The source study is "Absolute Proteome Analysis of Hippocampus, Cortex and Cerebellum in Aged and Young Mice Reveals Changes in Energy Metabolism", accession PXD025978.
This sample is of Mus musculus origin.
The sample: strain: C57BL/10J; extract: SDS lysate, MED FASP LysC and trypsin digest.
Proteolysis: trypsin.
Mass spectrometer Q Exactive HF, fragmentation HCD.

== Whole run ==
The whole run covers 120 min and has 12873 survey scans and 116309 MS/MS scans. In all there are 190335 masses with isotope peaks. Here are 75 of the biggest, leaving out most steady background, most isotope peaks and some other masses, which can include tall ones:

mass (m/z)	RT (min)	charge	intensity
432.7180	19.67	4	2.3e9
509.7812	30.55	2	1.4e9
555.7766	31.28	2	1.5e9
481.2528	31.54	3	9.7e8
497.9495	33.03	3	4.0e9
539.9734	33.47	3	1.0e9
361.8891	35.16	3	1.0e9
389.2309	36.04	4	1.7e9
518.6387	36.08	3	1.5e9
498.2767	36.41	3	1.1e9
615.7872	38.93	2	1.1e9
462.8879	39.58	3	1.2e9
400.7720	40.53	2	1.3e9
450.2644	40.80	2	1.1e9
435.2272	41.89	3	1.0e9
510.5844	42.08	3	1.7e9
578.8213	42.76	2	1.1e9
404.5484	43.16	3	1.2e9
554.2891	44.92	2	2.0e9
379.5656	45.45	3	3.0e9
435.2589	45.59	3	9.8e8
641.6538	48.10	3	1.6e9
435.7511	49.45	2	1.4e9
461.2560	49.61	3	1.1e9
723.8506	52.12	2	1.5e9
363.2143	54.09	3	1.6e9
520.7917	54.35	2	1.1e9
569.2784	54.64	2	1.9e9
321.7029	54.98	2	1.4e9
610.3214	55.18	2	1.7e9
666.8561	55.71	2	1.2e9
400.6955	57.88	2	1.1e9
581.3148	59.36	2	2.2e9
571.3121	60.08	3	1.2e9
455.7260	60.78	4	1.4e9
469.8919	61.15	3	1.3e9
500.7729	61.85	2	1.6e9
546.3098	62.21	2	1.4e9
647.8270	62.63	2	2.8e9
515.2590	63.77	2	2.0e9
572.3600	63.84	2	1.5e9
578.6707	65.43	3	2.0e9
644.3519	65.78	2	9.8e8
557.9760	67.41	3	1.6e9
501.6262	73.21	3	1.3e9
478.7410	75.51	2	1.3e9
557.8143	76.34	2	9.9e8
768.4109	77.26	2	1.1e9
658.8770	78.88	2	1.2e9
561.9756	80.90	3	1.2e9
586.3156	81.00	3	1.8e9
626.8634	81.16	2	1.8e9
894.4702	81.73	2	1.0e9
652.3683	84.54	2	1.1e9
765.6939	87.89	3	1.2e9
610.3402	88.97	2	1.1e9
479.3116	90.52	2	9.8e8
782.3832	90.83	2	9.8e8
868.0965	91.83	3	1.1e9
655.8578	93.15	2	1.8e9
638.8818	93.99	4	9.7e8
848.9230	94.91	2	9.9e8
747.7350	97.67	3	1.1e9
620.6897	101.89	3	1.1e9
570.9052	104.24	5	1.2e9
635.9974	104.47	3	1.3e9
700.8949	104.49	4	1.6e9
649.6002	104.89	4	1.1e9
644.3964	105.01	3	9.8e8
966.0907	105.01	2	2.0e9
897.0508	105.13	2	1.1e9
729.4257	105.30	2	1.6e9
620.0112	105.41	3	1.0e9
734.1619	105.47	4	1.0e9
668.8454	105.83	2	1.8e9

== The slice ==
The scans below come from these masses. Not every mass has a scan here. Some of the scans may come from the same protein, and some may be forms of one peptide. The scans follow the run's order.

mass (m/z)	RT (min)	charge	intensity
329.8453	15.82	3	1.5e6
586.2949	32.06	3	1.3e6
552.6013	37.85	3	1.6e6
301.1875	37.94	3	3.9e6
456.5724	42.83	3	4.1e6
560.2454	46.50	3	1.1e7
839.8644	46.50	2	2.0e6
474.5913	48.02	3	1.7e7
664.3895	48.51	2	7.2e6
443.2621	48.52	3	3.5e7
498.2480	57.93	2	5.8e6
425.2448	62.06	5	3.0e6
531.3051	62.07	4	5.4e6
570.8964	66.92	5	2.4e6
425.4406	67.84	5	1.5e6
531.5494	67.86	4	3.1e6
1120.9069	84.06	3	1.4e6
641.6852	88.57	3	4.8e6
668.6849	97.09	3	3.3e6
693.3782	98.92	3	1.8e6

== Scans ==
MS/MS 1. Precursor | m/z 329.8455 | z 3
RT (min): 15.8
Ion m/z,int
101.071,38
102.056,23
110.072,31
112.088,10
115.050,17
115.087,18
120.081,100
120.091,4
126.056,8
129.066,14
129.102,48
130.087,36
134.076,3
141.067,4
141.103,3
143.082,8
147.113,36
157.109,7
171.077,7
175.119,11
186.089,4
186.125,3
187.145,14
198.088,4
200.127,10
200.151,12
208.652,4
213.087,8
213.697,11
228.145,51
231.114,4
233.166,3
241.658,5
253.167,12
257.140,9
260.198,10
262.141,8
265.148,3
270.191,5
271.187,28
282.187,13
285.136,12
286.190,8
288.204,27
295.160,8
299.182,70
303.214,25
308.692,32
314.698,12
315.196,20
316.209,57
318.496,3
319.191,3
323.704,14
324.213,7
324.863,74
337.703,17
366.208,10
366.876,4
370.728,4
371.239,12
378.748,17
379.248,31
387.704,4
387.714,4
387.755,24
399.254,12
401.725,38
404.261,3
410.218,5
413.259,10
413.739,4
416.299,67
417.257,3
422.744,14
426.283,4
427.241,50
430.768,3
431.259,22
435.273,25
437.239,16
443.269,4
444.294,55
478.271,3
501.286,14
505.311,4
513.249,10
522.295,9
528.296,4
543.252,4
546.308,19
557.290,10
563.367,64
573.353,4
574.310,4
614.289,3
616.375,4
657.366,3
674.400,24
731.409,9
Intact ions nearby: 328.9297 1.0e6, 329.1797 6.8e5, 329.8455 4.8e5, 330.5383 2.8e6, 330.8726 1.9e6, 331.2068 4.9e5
Annotation: 147.113 -> y1; 260.198 -> y2; 616.375 -> y5; 308.692 -> y5++; 731.409 -> y6; 366.208 -> y6++; 401.725 -> y7++; 437.239 -> y8++; 115.050 -> b2; 186.089 -> b3; 129.102 -> y1-H2O; 130.087 -> y1-NH3; 102.056 -> imm E; 112.088 -> imm R-NH3
Proposed sequence: GGAADARELK - likely, 80%

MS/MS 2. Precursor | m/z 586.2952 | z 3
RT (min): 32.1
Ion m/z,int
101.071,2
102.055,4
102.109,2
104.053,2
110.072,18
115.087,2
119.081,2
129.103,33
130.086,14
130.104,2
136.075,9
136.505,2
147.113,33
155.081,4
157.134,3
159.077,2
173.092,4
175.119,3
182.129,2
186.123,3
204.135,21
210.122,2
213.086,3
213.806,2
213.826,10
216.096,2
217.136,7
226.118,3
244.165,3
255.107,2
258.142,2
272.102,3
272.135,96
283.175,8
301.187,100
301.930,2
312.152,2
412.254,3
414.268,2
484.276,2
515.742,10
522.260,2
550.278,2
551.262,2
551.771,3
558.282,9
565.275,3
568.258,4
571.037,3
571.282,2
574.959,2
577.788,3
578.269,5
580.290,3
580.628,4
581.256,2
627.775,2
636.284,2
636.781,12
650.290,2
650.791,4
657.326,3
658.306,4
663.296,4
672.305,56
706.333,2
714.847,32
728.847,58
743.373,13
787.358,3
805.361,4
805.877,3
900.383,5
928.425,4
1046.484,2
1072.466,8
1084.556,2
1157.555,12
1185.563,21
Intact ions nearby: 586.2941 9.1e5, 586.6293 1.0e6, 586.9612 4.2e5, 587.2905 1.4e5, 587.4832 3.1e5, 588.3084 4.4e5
Annotation: 147.113 -> y1; 204.135 -> y2; 301.187 -> y3; 414.268 -> y4; 743.373 -> y14++; 272.135 -> b2; 636.781 -> b11++; 672.305 -> b12++; 728.847 -> b13++; 805.877 -> b15++; 129.103 -> y1-H2O; 130.086 -> y1-NH3; 186.123 -> y2-H2O; 283.175 -> y3-H2O; 255.107 -> b2-NH3; 627.775 -> b11-H2O++; 663.296 -> b12-H2O++; 580.290 -> precursor-H2O+++; 155.081 -> int. PG; 173.092 -> int. TA; 213.086 -> int. DP; 102.055 -> imm E; 130.104 -> y1-H2O isotope; 580.628 -> precursor-H2O+++ isotope
Proposed sequence: RDPPRETCTDTALPGK - very likely, 90%

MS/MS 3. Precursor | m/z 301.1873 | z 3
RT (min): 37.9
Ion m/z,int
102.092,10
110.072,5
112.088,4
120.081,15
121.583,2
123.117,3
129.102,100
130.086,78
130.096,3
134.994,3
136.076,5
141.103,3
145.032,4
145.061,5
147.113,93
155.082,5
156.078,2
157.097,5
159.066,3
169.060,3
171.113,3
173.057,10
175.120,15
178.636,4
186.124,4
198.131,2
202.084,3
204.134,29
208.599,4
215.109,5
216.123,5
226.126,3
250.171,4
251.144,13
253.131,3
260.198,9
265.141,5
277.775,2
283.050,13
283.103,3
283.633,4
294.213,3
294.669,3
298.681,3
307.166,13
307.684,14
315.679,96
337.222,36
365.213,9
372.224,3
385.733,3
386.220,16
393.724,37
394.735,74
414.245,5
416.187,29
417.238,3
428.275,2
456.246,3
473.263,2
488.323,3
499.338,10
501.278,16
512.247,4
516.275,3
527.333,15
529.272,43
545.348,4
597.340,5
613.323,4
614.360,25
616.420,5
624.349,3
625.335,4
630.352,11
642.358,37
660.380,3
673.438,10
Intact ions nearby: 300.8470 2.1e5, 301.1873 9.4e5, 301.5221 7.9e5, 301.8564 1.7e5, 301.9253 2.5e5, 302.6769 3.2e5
Annotation: 147.113 -> y1; 260.198 -> y2; 616.420 -> y5; 673.438 -> y6; 337.222 -> y6++; 394.735 -> y7++; 529.272 -> b5; 265.141 -> b5++; 642.358 -> b6; 129.102 -> y1-H2O; 130.086 -> y1-NH3; 385.733 -> y7-H2O++; 386.220 -> y7-NH3++; 512.247 -> b5-NH3; 624.349 -> b6-H2O; 625.335 -> b6-NH3; 501.278 -> a5; 614.360 -> a6; 414.245 -> int. GSRL; 416.187 -> int. DGSR; 112.088 -> imm R-NH3
Proposed sequence: LDGSRLIK - likely, 75%; or REKDLLK - long shot, 25%

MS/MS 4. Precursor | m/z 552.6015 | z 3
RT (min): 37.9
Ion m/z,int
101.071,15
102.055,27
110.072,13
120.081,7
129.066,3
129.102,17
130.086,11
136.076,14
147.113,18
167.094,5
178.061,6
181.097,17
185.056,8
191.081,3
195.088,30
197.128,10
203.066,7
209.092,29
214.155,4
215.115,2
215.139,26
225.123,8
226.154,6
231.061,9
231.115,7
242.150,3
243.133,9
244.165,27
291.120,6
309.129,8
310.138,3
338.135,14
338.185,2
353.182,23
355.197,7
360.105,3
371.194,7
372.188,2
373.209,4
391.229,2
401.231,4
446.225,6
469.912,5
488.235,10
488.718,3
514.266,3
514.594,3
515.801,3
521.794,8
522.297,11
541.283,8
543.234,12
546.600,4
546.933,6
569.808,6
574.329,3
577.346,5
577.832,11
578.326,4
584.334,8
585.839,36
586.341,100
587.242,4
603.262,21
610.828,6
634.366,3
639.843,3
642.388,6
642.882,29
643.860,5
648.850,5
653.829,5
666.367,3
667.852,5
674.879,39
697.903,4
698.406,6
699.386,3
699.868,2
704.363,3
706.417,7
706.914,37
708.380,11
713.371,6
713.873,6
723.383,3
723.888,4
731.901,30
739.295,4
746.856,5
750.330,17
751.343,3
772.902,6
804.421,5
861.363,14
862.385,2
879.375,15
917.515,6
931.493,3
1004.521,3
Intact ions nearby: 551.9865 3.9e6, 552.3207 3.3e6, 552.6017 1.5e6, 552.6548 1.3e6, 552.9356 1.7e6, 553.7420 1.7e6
Annotation: 147.113 -> y1; 244.165 -> y2; 574.329 -> y5; 804.421 -> y7; 917.515 -> y8; 515.801 -> y9++; 584.334 -> y10++; 648.850 -> y11++; 713.371 -> y12++; 231.061 -> b2; 360.105 -> b3; 739.295 -> b6; 129.102 -> y1-H2O; 130.086 -> y1-NH3; 226.154 -> y2-H2O; 639.843 -> y11-H2O++; 704.363 -> y12-H2O++; 203.066 -> a2; 546.600 -> precursor-H2O+++; 546.933 -> precursor-NH3+++; 102.055 -> imm E; 110.072 -> imm H; 713.873 -> y12++ isotope
Proposed sequence: DDEEHLLETSRSPK - very likely, 90%

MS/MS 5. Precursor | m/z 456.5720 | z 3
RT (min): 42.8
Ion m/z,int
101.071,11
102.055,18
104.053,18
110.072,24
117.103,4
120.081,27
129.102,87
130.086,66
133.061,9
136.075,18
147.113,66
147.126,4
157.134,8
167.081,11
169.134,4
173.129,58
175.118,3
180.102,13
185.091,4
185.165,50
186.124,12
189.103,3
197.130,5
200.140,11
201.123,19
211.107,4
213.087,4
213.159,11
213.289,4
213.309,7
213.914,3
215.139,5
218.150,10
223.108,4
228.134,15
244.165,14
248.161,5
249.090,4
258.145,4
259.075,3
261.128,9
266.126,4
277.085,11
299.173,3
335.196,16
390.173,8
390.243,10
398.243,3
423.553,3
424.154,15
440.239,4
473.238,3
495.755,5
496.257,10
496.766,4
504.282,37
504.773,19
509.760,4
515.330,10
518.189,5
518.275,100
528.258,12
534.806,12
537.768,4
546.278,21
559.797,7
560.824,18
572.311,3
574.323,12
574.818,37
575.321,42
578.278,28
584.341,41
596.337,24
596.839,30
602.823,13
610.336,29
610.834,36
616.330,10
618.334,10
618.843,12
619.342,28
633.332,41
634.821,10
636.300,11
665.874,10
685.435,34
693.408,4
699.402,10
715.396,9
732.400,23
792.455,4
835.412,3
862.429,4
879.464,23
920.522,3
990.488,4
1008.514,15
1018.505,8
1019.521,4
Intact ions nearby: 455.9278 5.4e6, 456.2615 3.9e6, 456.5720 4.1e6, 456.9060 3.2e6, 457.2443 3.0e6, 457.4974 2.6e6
Annotation: 147.113 -> y1; 390.243 -> y3; 504.282 -> y4; 633.332 -> y5; 732.400 -> y6; 879.464 -> y7; 440.239 -> y7++; 1008.514 -> y8; 578.278 -> y9++; 634.821 -> y10++; 213.159 -> b2; 636.300 -> b5; 129.102 -> y1-H2O; 130.086 -> y1-NH3; 862.429 -> y7-NH3; 990.488 -> y8-H2O; 495.755 -> y8-H2O++; 546.278 -> y9-CH4SO++; 602.823 -> y10-CH4SO++; 572.311 -> b5-CH4SO; 185.165 -> a2; 390.173 -> int. LM[+15.9949]E; 424.154 -> int. M[+15.9949]EF; 102.055 -> imm E; 104.053 -> imm M; 120.081 -> imm F
Proposed sequence: VLM[+15.9949]EFVENSRK - near certain, 99%

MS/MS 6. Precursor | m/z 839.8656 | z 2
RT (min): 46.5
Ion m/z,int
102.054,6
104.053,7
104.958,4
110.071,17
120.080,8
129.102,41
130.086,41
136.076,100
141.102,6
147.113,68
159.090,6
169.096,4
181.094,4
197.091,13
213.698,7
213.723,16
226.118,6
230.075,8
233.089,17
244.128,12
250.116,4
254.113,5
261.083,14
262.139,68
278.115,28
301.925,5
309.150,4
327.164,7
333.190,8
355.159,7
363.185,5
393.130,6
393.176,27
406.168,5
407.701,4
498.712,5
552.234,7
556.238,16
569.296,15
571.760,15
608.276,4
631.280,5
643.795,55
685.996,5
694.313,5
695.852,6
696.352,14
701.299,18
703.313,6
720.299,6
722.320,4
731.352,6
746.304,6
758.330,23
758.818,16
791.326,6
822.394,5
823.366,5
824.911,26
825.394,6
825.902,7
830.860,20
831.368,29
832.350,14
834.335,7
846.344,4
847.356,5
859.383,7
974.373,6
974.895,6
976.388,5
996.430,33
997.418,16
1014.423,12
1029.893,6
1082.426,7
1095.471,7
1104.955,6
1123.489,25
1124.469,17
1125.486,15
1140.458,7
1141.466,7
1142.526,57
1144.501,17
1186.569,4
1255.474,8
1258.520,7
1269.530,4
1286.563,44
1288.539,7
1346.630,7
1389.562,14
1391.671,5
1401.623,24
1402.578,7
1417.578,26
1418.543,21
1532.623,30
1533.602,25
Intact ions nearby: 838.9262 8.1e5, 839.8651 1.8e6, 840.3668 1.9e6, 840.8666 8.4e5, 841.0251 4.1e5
Annotation: 147.113 -> y1; 262.139 -> y2; 393.176 -> y3; 556.238 -> y4; 703.313 -> y5; 832.350 -> y6; 1142.526 -> y9; 571.760 -> y9++; 643.795 -> y11++; 1401.623 -> y12; 701.299 -> y12++; 758.330 -> y13++; 278.115 -> b2; 847.356 -> b8; 1123.489 -> b10; 1286.563 -> b11; 1417.578 -> b12; 1532.623 -> b13; 129.102 -> y1-H2O; 130.086 -> y1-NH3; 244.128 -> y2-H2O; 1125.486 -> y9-NH3; 261.083 -> b2-NH3; 1269.530 -> b11-NH3; 250.116 -> a2; 830.860 -> precursor-H2O++; 230.075 -> int. ND; 102.054 -> imm E; 104.053 -> imm M; 120.080 -> imm F; 136.076 -> imm Y; 831.368 -> precursor-H2O++ isotope
Proposed sequence: YNDGSPGREFYMDK - near certain, 99%

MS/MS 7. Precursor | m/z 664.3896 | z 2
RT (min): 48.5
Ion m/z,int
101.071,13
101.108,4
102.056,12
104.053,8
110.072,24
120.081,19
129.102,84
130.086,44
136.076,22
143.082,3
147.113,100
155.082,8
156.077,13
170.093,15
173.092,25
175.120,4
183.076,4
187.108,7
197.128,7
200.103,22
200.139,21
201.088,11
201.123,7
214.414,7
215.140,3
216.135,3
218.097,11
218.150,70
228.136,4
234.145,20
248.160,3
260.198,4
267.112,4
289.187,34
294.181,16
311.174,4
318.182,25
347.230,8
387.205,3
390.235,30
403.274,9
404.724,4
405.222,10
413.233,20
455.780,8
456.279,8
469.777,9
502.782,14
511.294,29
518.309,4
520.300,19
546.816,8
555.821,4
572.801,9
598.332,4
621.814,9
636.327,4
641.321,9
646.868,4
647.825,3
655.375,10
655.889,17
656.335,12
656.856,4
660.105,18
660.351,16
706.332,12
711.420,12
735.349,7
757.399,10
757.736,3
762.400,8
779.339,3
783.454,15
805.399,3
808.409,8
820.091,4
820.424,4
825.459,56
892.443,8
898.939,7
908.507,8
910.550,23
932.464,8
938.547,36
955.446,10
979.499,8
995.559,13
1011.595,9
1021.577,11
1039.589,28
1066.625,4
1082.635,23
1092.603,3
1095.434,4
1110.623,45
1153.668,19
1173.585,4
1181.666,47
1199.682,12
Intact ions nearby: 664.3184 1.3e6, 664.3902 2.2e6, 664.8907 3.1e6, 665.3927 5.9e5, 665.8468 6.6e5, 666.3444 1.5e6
Annotation: 147.113 -> y1; 218.150 -> y2; 289.187 -> y3; 390.235 -> y4; 200.103 -> b2; 598.332 -> b5; 711.420 -> b6; 825.459 -> b7; 413.233 -> b7++; 938.547 -> b8; 469.777 -> b8++; 1039.589 -> b9; 520.300 -> b9++; 1110.623 -> b10; 555.821 -> b10++; 1181.666 -> b11; 129.102 -> y1-H2O; 130.086 -> y1-NH3; 200.139 -> y2-H2O; 201.123 -> y2-NH3; 183.076 -> b2-NH3; 404.724 -> b7-NH3++; 1021.577 -> b9-H2O; 511.294 -> b9-H2O++; 546.816 -> b10-H2O++; 910.550 -> a8; 1011.595 -> a9; 1082.635 -> a10; 1153.668 -> a11; 143.082 -> int. AA; 155.082 -> int. TA-H2O; 173.092 -> int. TA; 197.128 -> int. IT-H2O; 215.140 -> int. IT; 228.136 -> int. LN; 101.071 -> imm Q; 101.108 -> imm K; 102.056 -> imm E
Proposed sequence: AQLRELNITAAK - near certain, 99%

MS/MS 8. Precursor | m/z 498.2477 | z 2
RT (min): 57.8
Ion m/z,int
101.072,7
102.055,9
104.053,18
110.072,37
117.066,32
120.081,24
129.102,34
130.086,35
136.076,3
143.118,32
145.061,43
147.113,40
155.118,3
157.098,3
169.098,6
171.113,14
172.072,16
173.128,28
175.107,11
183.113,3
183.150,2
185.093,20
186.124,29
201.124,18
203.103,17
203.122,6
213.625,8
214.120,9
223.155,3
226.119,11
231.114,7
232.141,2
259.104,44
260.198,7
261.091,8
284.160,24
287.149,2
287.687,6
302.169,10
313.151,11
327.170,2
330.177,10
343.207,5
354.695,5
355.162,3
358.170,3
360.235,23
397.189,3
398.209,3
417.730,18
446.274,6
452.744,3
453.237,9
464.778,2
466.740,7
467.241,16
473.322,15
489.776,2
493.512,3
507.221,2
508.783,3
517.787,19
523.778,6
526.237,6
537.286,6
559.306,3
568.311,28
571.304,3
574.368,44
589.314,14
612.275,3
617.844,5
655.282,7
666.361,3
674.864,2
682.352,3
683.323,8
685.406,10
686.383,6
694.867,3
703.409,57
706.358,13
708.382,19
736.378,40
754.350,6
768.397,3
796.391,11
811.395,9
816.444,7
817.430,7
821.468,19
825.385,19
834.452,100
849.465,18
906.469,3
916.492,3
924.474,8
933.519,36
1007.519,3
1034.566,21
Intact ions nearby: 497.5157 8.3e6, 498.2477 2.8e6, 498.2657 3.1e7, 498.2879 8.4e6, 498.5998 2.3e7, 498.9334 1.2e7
Annotation: 147.113 -> y1; 397.189 -> y3; 526.237 -> y4; 655.282 -> y5; 754.350 -> y6; 825.385 -> y7; 171.113 -> b2; 129.102 -> y1-H2O; 130.086 -> y1-NH3; 143.118 -> a2; 102.055 -> imm E; 120.081 -> imm F
Proposed sequence: AVAVEEFCK - very likely, 90%
Likely interfering peptide: SGNVTTVMETIGRK [z=3] - 145.061 -> b2; 259.104 -> b3; 360.235 -> y3; 473.322 -> y4; 574.368 -> y5; 703.409 -> y6; 834.452 -> y7; 933.519 -> y8; 1034.566 -> y9

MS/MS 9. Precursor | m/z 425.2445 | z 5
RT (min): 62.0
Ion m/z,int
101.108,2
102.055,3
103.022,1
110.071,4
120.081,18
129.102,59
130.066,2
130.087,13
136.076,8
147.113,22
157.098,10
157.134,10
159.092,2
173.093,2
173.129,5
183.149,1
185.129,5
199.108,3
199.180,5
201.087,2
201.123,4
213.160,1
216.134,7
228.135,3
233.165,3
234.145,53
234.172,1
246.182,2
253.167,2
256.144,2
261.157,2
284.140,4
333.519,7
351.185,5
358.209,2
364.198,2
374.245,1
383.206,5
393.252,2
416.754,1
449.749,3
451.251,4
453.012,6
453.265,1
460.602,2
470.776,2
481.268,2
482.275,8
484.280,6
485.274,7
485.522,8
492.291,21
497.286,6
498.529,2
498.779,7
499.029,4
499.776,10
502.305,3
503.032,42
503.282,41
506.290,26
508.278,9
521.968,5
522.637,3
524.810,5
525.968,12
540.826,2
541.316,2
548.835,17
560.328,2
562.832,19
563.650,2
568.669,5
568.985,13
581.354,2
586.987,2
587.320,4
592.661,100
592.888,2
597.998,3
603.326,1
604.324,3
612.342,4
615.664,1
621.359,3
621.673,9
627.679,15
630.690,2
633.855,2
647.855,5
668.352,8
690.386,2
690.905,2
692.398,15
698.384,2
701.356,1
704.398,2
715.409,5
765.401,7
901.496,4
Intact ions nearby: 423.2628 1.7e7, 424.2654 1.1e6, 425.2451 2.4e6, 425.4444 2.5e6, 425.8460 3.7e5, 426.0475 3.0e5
Annotation: 147.113 -> y1; 234.145 -> y2; 715.409 -> y6; 358.209 -> y6++; 901.496 -> y7; 451.251 -> y7++; 499.776 -> y8++; 333.519 -> y8+++; 185.129 -> b2; 506.290 -> b9++; 562.832 -> b10++; 704.398 -> b12++; 129.102 -> y1-H2O; 130.087 -> y1-NH3; 216.134 -> y2-H2O; 698.384 -> y6-NH3; 497.286 -> b9-H2O++; 157.134 -> a2; 482.275 -> int. LRPD; 765.401 -> int. PWLRPD; 101.108 -> imm K; 102.055 -> imm E; 159.092 -> imm W
Proposed sequence: LAELRRNGTLPWLRPDSK - very likely, 90%

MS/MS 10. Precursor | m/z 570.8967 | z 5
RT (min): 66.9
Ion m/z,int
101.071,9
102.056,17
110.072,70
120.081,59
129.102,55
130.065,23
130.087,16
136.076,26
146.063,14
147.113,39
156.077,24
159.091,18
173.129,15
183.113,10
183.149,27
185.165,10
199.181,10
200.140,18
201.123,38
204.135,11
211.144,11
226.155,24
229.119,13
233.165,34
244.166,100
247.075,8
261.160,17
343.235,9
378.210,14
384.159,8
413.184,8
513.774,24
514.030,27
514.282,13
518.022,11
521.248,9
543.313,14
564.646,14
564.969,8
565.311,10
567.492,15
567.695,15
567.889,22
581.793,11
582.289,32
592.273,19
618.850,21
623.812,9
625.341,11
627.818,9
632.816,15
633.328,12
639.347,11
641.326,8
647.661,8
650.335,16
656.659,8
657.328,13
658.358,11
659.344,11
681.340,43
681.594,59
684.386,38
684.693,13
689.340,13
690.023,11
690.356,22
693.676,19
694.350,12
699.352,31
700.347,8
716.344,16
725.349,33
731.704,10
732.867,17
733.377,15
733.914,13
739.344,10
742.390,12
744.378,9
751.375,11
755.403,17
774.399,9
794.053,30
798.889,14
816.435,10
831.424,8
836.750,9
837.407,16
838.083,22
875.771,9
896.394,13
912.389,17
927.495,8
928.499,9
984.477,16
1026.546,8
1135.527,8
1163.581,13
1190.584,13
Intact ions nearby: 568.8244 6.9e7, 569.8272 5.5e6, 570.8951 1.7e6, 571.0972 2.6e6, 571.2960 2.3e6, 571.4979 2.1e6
Annotation: 147.113 -> y1; 244.166 -> y2; 343.235 -> y3; 658.358 -> y5; 755.403 -> y6; 378.210 -> y6++; 659.344 -> y11++; 732.867 -> y12++; 838.083 -> y21+++; 875.771 -> y22+++; 226.155 -> b2; 625.341 -> b11++; 650.335 -> b17+++; 699.352 -> b18+++; 731.704 -> b19+++; 836.750 -> b21+++; 129.102 -> y1-H2O; 130.087 -> y1-NH3; 641.326 -> y5-NH3; 567.492 -> precursor-NH3^5; 413.184 -> int. PWE; 101.071 -> imm Q; 102.056 -> imm E; 110.072 -> imm H; 120.081 -> imm F; 136.076 -> imm Y; 159.091 -> imm W; 567.695 -> precursor-NH3^5 isotope
Proposed sequence: KPIYQRTAAYGHFGRDSFPWEVPK - very likely, 90%

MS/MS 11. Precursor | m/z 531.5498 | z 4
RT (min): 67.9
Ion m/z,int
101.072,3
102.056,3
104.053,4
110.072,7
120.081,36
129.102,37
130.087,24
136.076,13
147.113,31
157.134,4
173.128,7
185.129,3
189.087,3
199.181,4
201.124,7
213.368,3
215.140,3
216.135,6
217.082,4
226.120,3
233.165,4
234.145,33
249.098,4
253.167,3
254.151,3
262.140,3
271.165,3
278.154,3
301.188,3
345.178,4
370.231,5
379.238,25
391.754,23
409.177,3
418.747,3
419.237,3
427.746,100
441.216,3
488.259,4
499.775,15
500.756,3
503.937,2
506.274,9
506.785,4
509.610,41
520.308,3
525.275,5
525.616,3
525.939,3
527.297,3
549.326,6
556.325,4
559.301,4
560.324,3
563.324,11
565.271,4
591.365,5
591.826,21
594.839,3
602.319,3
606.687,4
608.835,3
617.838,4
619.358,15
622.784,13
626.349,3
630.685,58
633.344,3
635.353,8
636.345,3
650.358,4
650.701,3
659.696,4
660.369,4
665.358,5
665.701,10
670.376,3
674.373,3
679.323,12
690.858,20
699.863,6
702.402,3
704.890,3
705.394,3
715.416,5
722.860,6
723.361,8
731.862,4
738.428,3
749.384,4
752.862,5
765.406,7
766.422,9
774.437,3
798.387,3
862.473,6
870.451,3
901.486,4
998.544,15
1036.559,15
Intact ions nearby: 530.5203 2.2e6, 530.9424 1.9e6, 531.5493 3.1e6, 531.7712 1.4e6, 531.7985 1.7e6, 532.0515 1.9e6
Compared with scan 9, this peptide measures about 0.98 Da heavier. Shared peaks include that scan's b2, y1, y2, y6, y7 and y8++. Shifted by that mass, divided by the ion's charge: that scan's b9++ to 506.785, b10++ to 563.324, b12++ to 704.890.
Annotation: 147.113 -> y1; 234.145 -> y2; 715.416 -> y6; 901.486 -> y7; 998.544 -> y8; 499.775 -> y8++; 635.353 -> y11++; 185.129 -> b2; 370.231 -> b6++; 427.746 -> b7++; 506.785 -> b9++; 563.324 -> b10++; 704.890 -> b12++; 630.685 -> b16+++; 659.696 -> b17+++; 129.102 -> y1-H2O; 130.087 -> y1-NH3; 216.135 -> y2-H2O; 626.349 -> y11-H2O++; 419.237 -> b7-NH3++; 157.134 -> a2; 527.297 -> precursor-NH3++++; 765.406 -> int. PWLRPD; 102.056 -> imm E; 705.394 -> b12++ isotope
Proposed sequence: LAELRRN[+0.9840]GTLPWLRPDSK - near certain, 98%

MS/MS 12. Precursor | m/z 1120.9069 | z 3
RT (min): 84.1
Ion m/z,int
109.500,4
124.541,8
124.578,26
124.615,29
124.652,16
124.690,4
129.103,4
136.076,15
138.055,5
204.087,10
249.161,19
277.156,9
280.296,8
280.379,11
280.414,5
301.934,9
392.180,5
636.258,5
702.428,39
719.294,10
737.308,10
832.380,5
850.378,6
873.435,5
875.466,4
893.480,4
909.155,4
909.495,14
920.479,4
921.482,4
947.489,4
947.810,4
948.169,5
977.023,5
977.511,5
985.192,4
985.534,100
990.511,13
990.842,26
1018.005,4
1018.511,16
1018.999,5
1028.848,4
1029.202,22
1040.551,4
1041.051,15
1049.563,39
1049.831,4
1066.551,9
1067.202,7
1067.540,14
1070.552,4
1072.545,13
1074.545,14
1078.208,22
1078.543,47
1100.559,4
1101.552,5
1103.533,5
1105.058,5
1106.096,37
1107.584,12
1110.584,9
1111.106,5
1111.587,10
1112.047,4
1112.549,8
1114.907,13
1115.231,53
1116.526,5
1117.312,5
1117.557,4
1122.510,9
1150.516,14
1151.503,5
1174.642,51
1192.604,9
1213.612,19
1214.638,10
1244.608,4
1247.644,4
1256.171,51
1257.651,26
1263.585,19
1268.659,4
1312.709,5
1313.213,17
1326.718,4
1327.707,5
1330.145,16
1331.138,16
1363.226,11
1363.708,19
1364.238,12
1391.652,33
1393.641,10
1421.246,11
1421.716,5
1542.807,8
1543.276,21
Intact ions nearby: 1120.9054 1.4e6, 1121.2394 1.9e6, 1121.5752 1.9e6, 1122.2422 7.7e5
Annotation: 702.428 -> y7; 1213.612 -> y13; 1326.718 -> y14; 893.480 -> y18++; 985.534 -> y20++; 1049.563 -> y21++; 1106.096 -> y22++; 1174.642 -> y23++; 1256.171 -> y24++; 1312.709 -> y25++; 1363.226 -> y26++; 990.511 -> y28+++; 1542.807 -> y29++; 1066.551 -> y30+++; 277.156 -> b2; 392.180 -> b3; 636.258 -> b5; 737.308 -> b6; 850.378 -> b7; 1150.516 -> b9; 1263.585 -> b10; 1391.652 -> b11; 1018.005 -> b17++; 1074.545 -> b18++; 1330.145 -> b24++; 129.103 -> y1-H2O; 977.023 -> y20-NH3++; 1040.551 -> y21-H2O++; 1041.051 -> y21-NH3++; 1247.644 -> y24-NH3++; 719.294 -> b6-H2O; 832.380 -> b7-H2O; 249.161 -> a2; 1122.510 -> a9; 1114.907 -> precursor-H2O+++; 1115.231 -> precursor-NH3+++; 136.076 -> imm Y; 990.842 -> y28+++ isotope
Proposed sequence: YLDEDTIYHLQPSGRFVIGGPQGDAGLTGRK - very likely, 90%

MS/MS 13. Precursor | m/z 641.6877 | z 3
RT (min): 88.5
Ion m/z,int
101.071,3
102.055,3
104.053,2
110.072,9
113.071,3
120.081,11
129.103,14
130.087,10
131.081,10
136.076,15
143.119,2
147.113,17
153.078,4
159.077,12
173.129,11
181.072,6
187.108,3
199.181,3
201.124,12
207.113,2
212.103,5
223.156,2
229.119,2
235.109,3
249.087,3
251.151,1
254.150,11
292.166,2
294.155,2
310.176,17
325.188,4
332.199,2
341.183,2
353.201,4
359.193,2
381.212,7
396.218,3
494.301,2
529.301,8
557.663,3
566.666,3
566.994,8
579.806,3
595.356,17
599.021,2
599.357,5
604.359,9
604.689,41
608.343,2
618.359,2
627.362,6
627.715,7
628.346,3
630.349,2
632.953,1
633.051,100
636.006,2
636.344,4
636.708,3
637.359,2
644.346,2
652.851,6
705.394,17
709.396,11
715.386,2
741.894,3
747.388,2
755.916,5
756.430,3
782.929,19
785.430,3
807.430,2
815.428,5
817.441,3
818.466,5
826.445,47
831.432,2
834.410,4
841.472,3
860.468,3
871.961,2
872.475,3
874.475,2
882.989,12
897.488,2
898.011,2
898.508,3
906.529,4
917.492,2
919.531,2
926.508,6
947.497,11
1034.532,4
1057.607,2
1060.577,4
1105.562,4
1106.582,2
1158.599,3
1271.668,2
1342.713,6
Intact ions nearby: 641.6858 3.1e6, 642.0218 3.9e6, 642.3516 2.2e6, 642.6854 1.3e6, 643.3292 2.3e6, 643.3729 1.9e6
Annotation: 147.113 -> y1; 310.176 -> y2; 381.212 -> y3; 494.301 -> y4; 608.343 -> y5; 705.394 -> y6; 353.201 -> y6++; 818.466 -> y7; 652.851 -> y11++; 709.396 -> y12++; 782.929 -> y13++; 826.445 -> y14++; 882.989 -> y15++; 926.508 -> y16++; 159.077 -> b2; 359.193 -> b4; 1105.562 -> b10; 715.386 -> b13++; 807.430 -> b15++; 129.103 -> y1-H2O; 130.087 -> y1-NH3; 292.166 -> y2-H2O; 644.346 -> y11-NH3++; 817.441 -> y14-H2O++; 874.475 -> y15-NH3++; 917.492 -> y16-H2O++; 254.150 -> b3-H2O; 341.183 -> b4-H2O; 872.475 -> b8-NH3; 131.081 -> a2; 636.006 -> precursor-NH3+++; 325.188 -> int. LPN; 102.055 -> imm E; 120.081 -> imm F; 136.076 -> imm Y; 636.344 -> precursor-NH3+++ isotope
Proposed sequence: ASLSFLNRSELPNLAYK - very likely, 90%

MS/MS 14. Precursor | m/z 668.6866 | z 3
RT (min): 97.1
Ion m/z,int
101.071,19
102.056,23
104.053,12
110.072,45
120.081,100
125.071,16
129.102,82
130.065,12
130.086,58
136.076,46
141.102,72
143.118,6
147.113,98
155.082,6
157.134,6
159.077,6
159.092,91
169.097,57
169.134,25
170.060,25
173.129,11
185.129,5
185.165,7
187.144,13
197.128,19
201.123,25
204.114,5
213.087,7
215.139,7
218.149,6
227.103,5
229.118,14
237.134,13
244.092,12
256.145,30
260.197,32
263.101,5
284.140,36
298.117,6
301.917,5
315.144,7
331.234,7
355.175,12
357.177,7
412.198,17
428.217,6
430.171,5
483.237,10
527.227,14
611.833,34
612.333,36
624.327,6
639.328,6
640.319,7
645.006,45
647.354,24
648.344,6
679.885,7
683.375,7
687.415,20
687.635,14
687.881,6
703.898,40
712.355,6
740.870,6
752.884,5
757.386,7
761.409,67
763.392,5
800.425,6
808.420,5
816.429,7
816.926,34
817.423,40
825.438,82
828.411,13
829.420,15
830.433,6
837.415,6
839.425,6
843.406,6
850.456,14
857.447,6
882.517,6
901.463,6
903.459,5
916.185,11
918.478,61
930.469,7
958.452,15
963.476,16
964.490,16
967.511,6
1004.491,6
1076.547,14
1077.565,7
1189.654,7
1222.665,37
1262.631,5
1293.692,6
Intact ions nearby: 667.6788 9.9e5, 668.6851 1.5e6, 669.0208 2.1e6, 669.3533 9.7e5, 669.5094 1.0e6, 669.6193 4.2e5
Annotation: 147.113 -> y1; 260.197 -> y2; 331.234 -> y3; 882.517 -> y7; 1222.665 -> y10; 611.833 -> y10++; 1293.692 -> y11; 647.354 -> y11++; 703.898 -> y12++; 761.409 -> y13++; 825.438 -> y14++; 918.478 -> y15++; 645.006 -> y16+++; 169.097 -> b2; 355.175 -> b3; 483.237 -> b4; 837.415 -> b14++; 129.102 -> y1-H2O; 130.086 -> y1-NH3; 752.884 -> y13-NH3++; 816.429 -> y14-H2O++; 816.926 -> y14-NH3++; 828.411 -> b14-H2O++; 141.102 -> a2; 157.134 -> int. LA-CO; 185.129 -> int. LA; 201.123 -> int. DL-CO; 229.118 -> int. DL; 244.092 -> int. QD; 256.145 -> int. PW-CO; 284.140 -> int. PW; 315.144 -> int. WQ; 357.177 -> int. QDL; 412.198 -> int. PWQ; 428.217 -> int. QDLA; 430.171 -> int. WQD; 527.227 -> int. PWQD; 101.071 -> imm Q; 120.081 -> imm F; 159.092 -> imm W; 612.333 -> y10++ isotope; 817.423 -> y14-NH3++ isotope
Proposed sequence: APWQDLAPQDRFFTALK - near certain, 99%

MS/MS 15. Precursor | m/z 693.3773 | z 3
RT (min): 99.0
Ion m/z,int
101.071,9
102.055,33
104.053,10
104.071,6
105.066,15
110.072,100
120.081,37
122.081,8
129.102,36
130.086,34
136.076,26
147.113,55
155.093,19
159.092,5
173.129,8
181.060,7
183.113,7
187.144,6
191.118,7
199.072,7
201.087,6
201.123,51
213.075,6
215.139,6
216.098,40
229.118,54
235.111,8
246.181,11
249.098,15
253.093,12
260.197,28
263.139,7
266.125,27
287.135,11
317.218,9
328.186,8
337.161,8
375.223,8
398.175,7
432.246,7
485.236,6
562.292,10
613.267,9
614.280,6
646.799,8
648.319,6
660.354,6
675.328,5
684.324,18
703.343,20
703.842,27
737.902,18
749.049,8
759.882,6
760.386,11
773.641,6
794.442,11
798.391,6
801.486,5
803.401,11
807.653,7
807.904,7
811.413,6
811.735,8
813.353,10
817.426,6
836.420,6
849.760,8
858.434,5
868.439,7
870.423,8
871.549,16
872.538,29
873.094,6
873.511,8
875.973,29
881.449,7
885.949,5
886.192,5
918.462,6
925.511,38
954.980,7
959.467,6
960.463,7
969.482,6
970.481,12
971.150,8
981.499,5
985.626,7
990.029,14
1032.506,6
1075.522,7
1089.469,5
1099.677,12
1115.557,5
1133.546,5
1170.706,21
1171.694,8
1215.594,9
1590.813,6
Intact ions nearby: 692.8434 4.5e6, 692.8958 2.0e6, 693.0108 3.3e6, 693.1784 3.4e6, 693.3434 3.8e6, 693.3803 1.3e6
Annotation: 147.113 -> y1; 260.197 -> y2; 375.223 -> y3; 737.902 -> y12++; 794.442 -> y13++; 875.973 -> y14++; 925.511 -> y15++; 990.029 -> y16++; 660.354 -> y16+++; 229.118 -> b2; 328.186 -> b3; 1590.813 -> b13; 129.102 -> y1-H2O; 130.086 -> y1-NH3; 201.123 -> a2; 101.071 -> imm Q; 102.055 -> imm E; 120.081 -> imm F; 136.076 -> imm Y
Proposed sequence: VEVYLPRFTVEQEIDLK - near certain, 99%

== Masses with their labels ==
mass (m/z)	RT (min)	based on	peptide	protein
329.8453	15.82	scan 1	GGAADARELK (uncertain)	Slc44a1, if the peptide is right
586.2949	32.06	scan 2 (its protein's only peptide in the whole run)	RDPPRETCTDTALPGK	Tmpo (rests on one peptide)
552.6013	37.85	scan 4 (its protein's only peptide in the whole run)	DDEEHLLETSRSPK	Tdrp (rests on one peptide)
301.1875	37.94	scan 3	LDGSRLIK (uncertain)	Rps7, if the peptide is right
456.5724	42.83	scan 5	VLM[+15.9949]EFVENSRK	Slc44a1
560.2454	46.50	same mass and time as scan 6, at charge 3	YNDGSPGREFYMDK	Slc44a1
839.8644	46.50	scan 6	YNDGSPGREFYMDK	Slc44a1
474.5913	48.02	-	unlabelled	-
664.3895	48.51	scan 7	AQLRELNITAAK	Rps7
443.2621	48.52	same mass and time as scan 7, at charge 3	AQLRELNITAAK	Rps7
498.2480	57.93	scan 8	AVAVEEFCK	Abhd10
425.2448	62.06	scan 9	LAELRRNGTLPWLRPDSK	Mat2a
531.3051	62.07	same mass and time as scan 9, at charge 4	LAELRRNGTLPWLRPDSK	Mat2a
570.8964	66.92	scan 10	KPIYQRTAAYGHFGRDSFPWEVPK	Mat2a
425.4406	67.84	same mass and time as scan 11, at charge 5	LAELRRN[+0.9840]GTLPWLRPDSK	Mat2a
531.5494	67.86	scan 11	LAELRRN[+0.9840]GTLPWLRPDSK	Mat2a
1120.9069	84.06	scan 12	YLDEDTIYHLQPSGRFVIGGPQGDAGLTGRK	Mat2a
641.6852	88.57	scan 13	ASLSFLNRSELPNLAYK	Abhd10
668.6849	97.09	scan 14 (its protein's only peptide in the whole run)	APWQDLAPQDRFFTALK	Uncharacterized protein C15orf61 homolog (Q0VG49) (rests on one peptide)
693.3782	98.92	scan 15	VEVYLPRFTVEQEIDLK	Serpini1

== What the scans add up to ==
- Scans 5 and 6: 2 peptides of Choline transporter-like protein 1 (Slc44a1, Q6X893). These scans cover residues 606-630 of its 653 residues. Scan 1 may belong here too.
- Scans 8 and 13: 2 peptides of Palmitoyl-protein thioesterase ABHD10, mitochondrial (Abhd10, Q6PE15). These scans cover residues 44-60 and 84-92 of its 297 residues.
- Scans 9, 10, 11 and 12: 3 peptides of S-adenosylmethionine synthase isoform type-2 (Mat2a, Q3THS6). These scans cover residues 164-181, 235-265 and 368-391 of its 395 residues.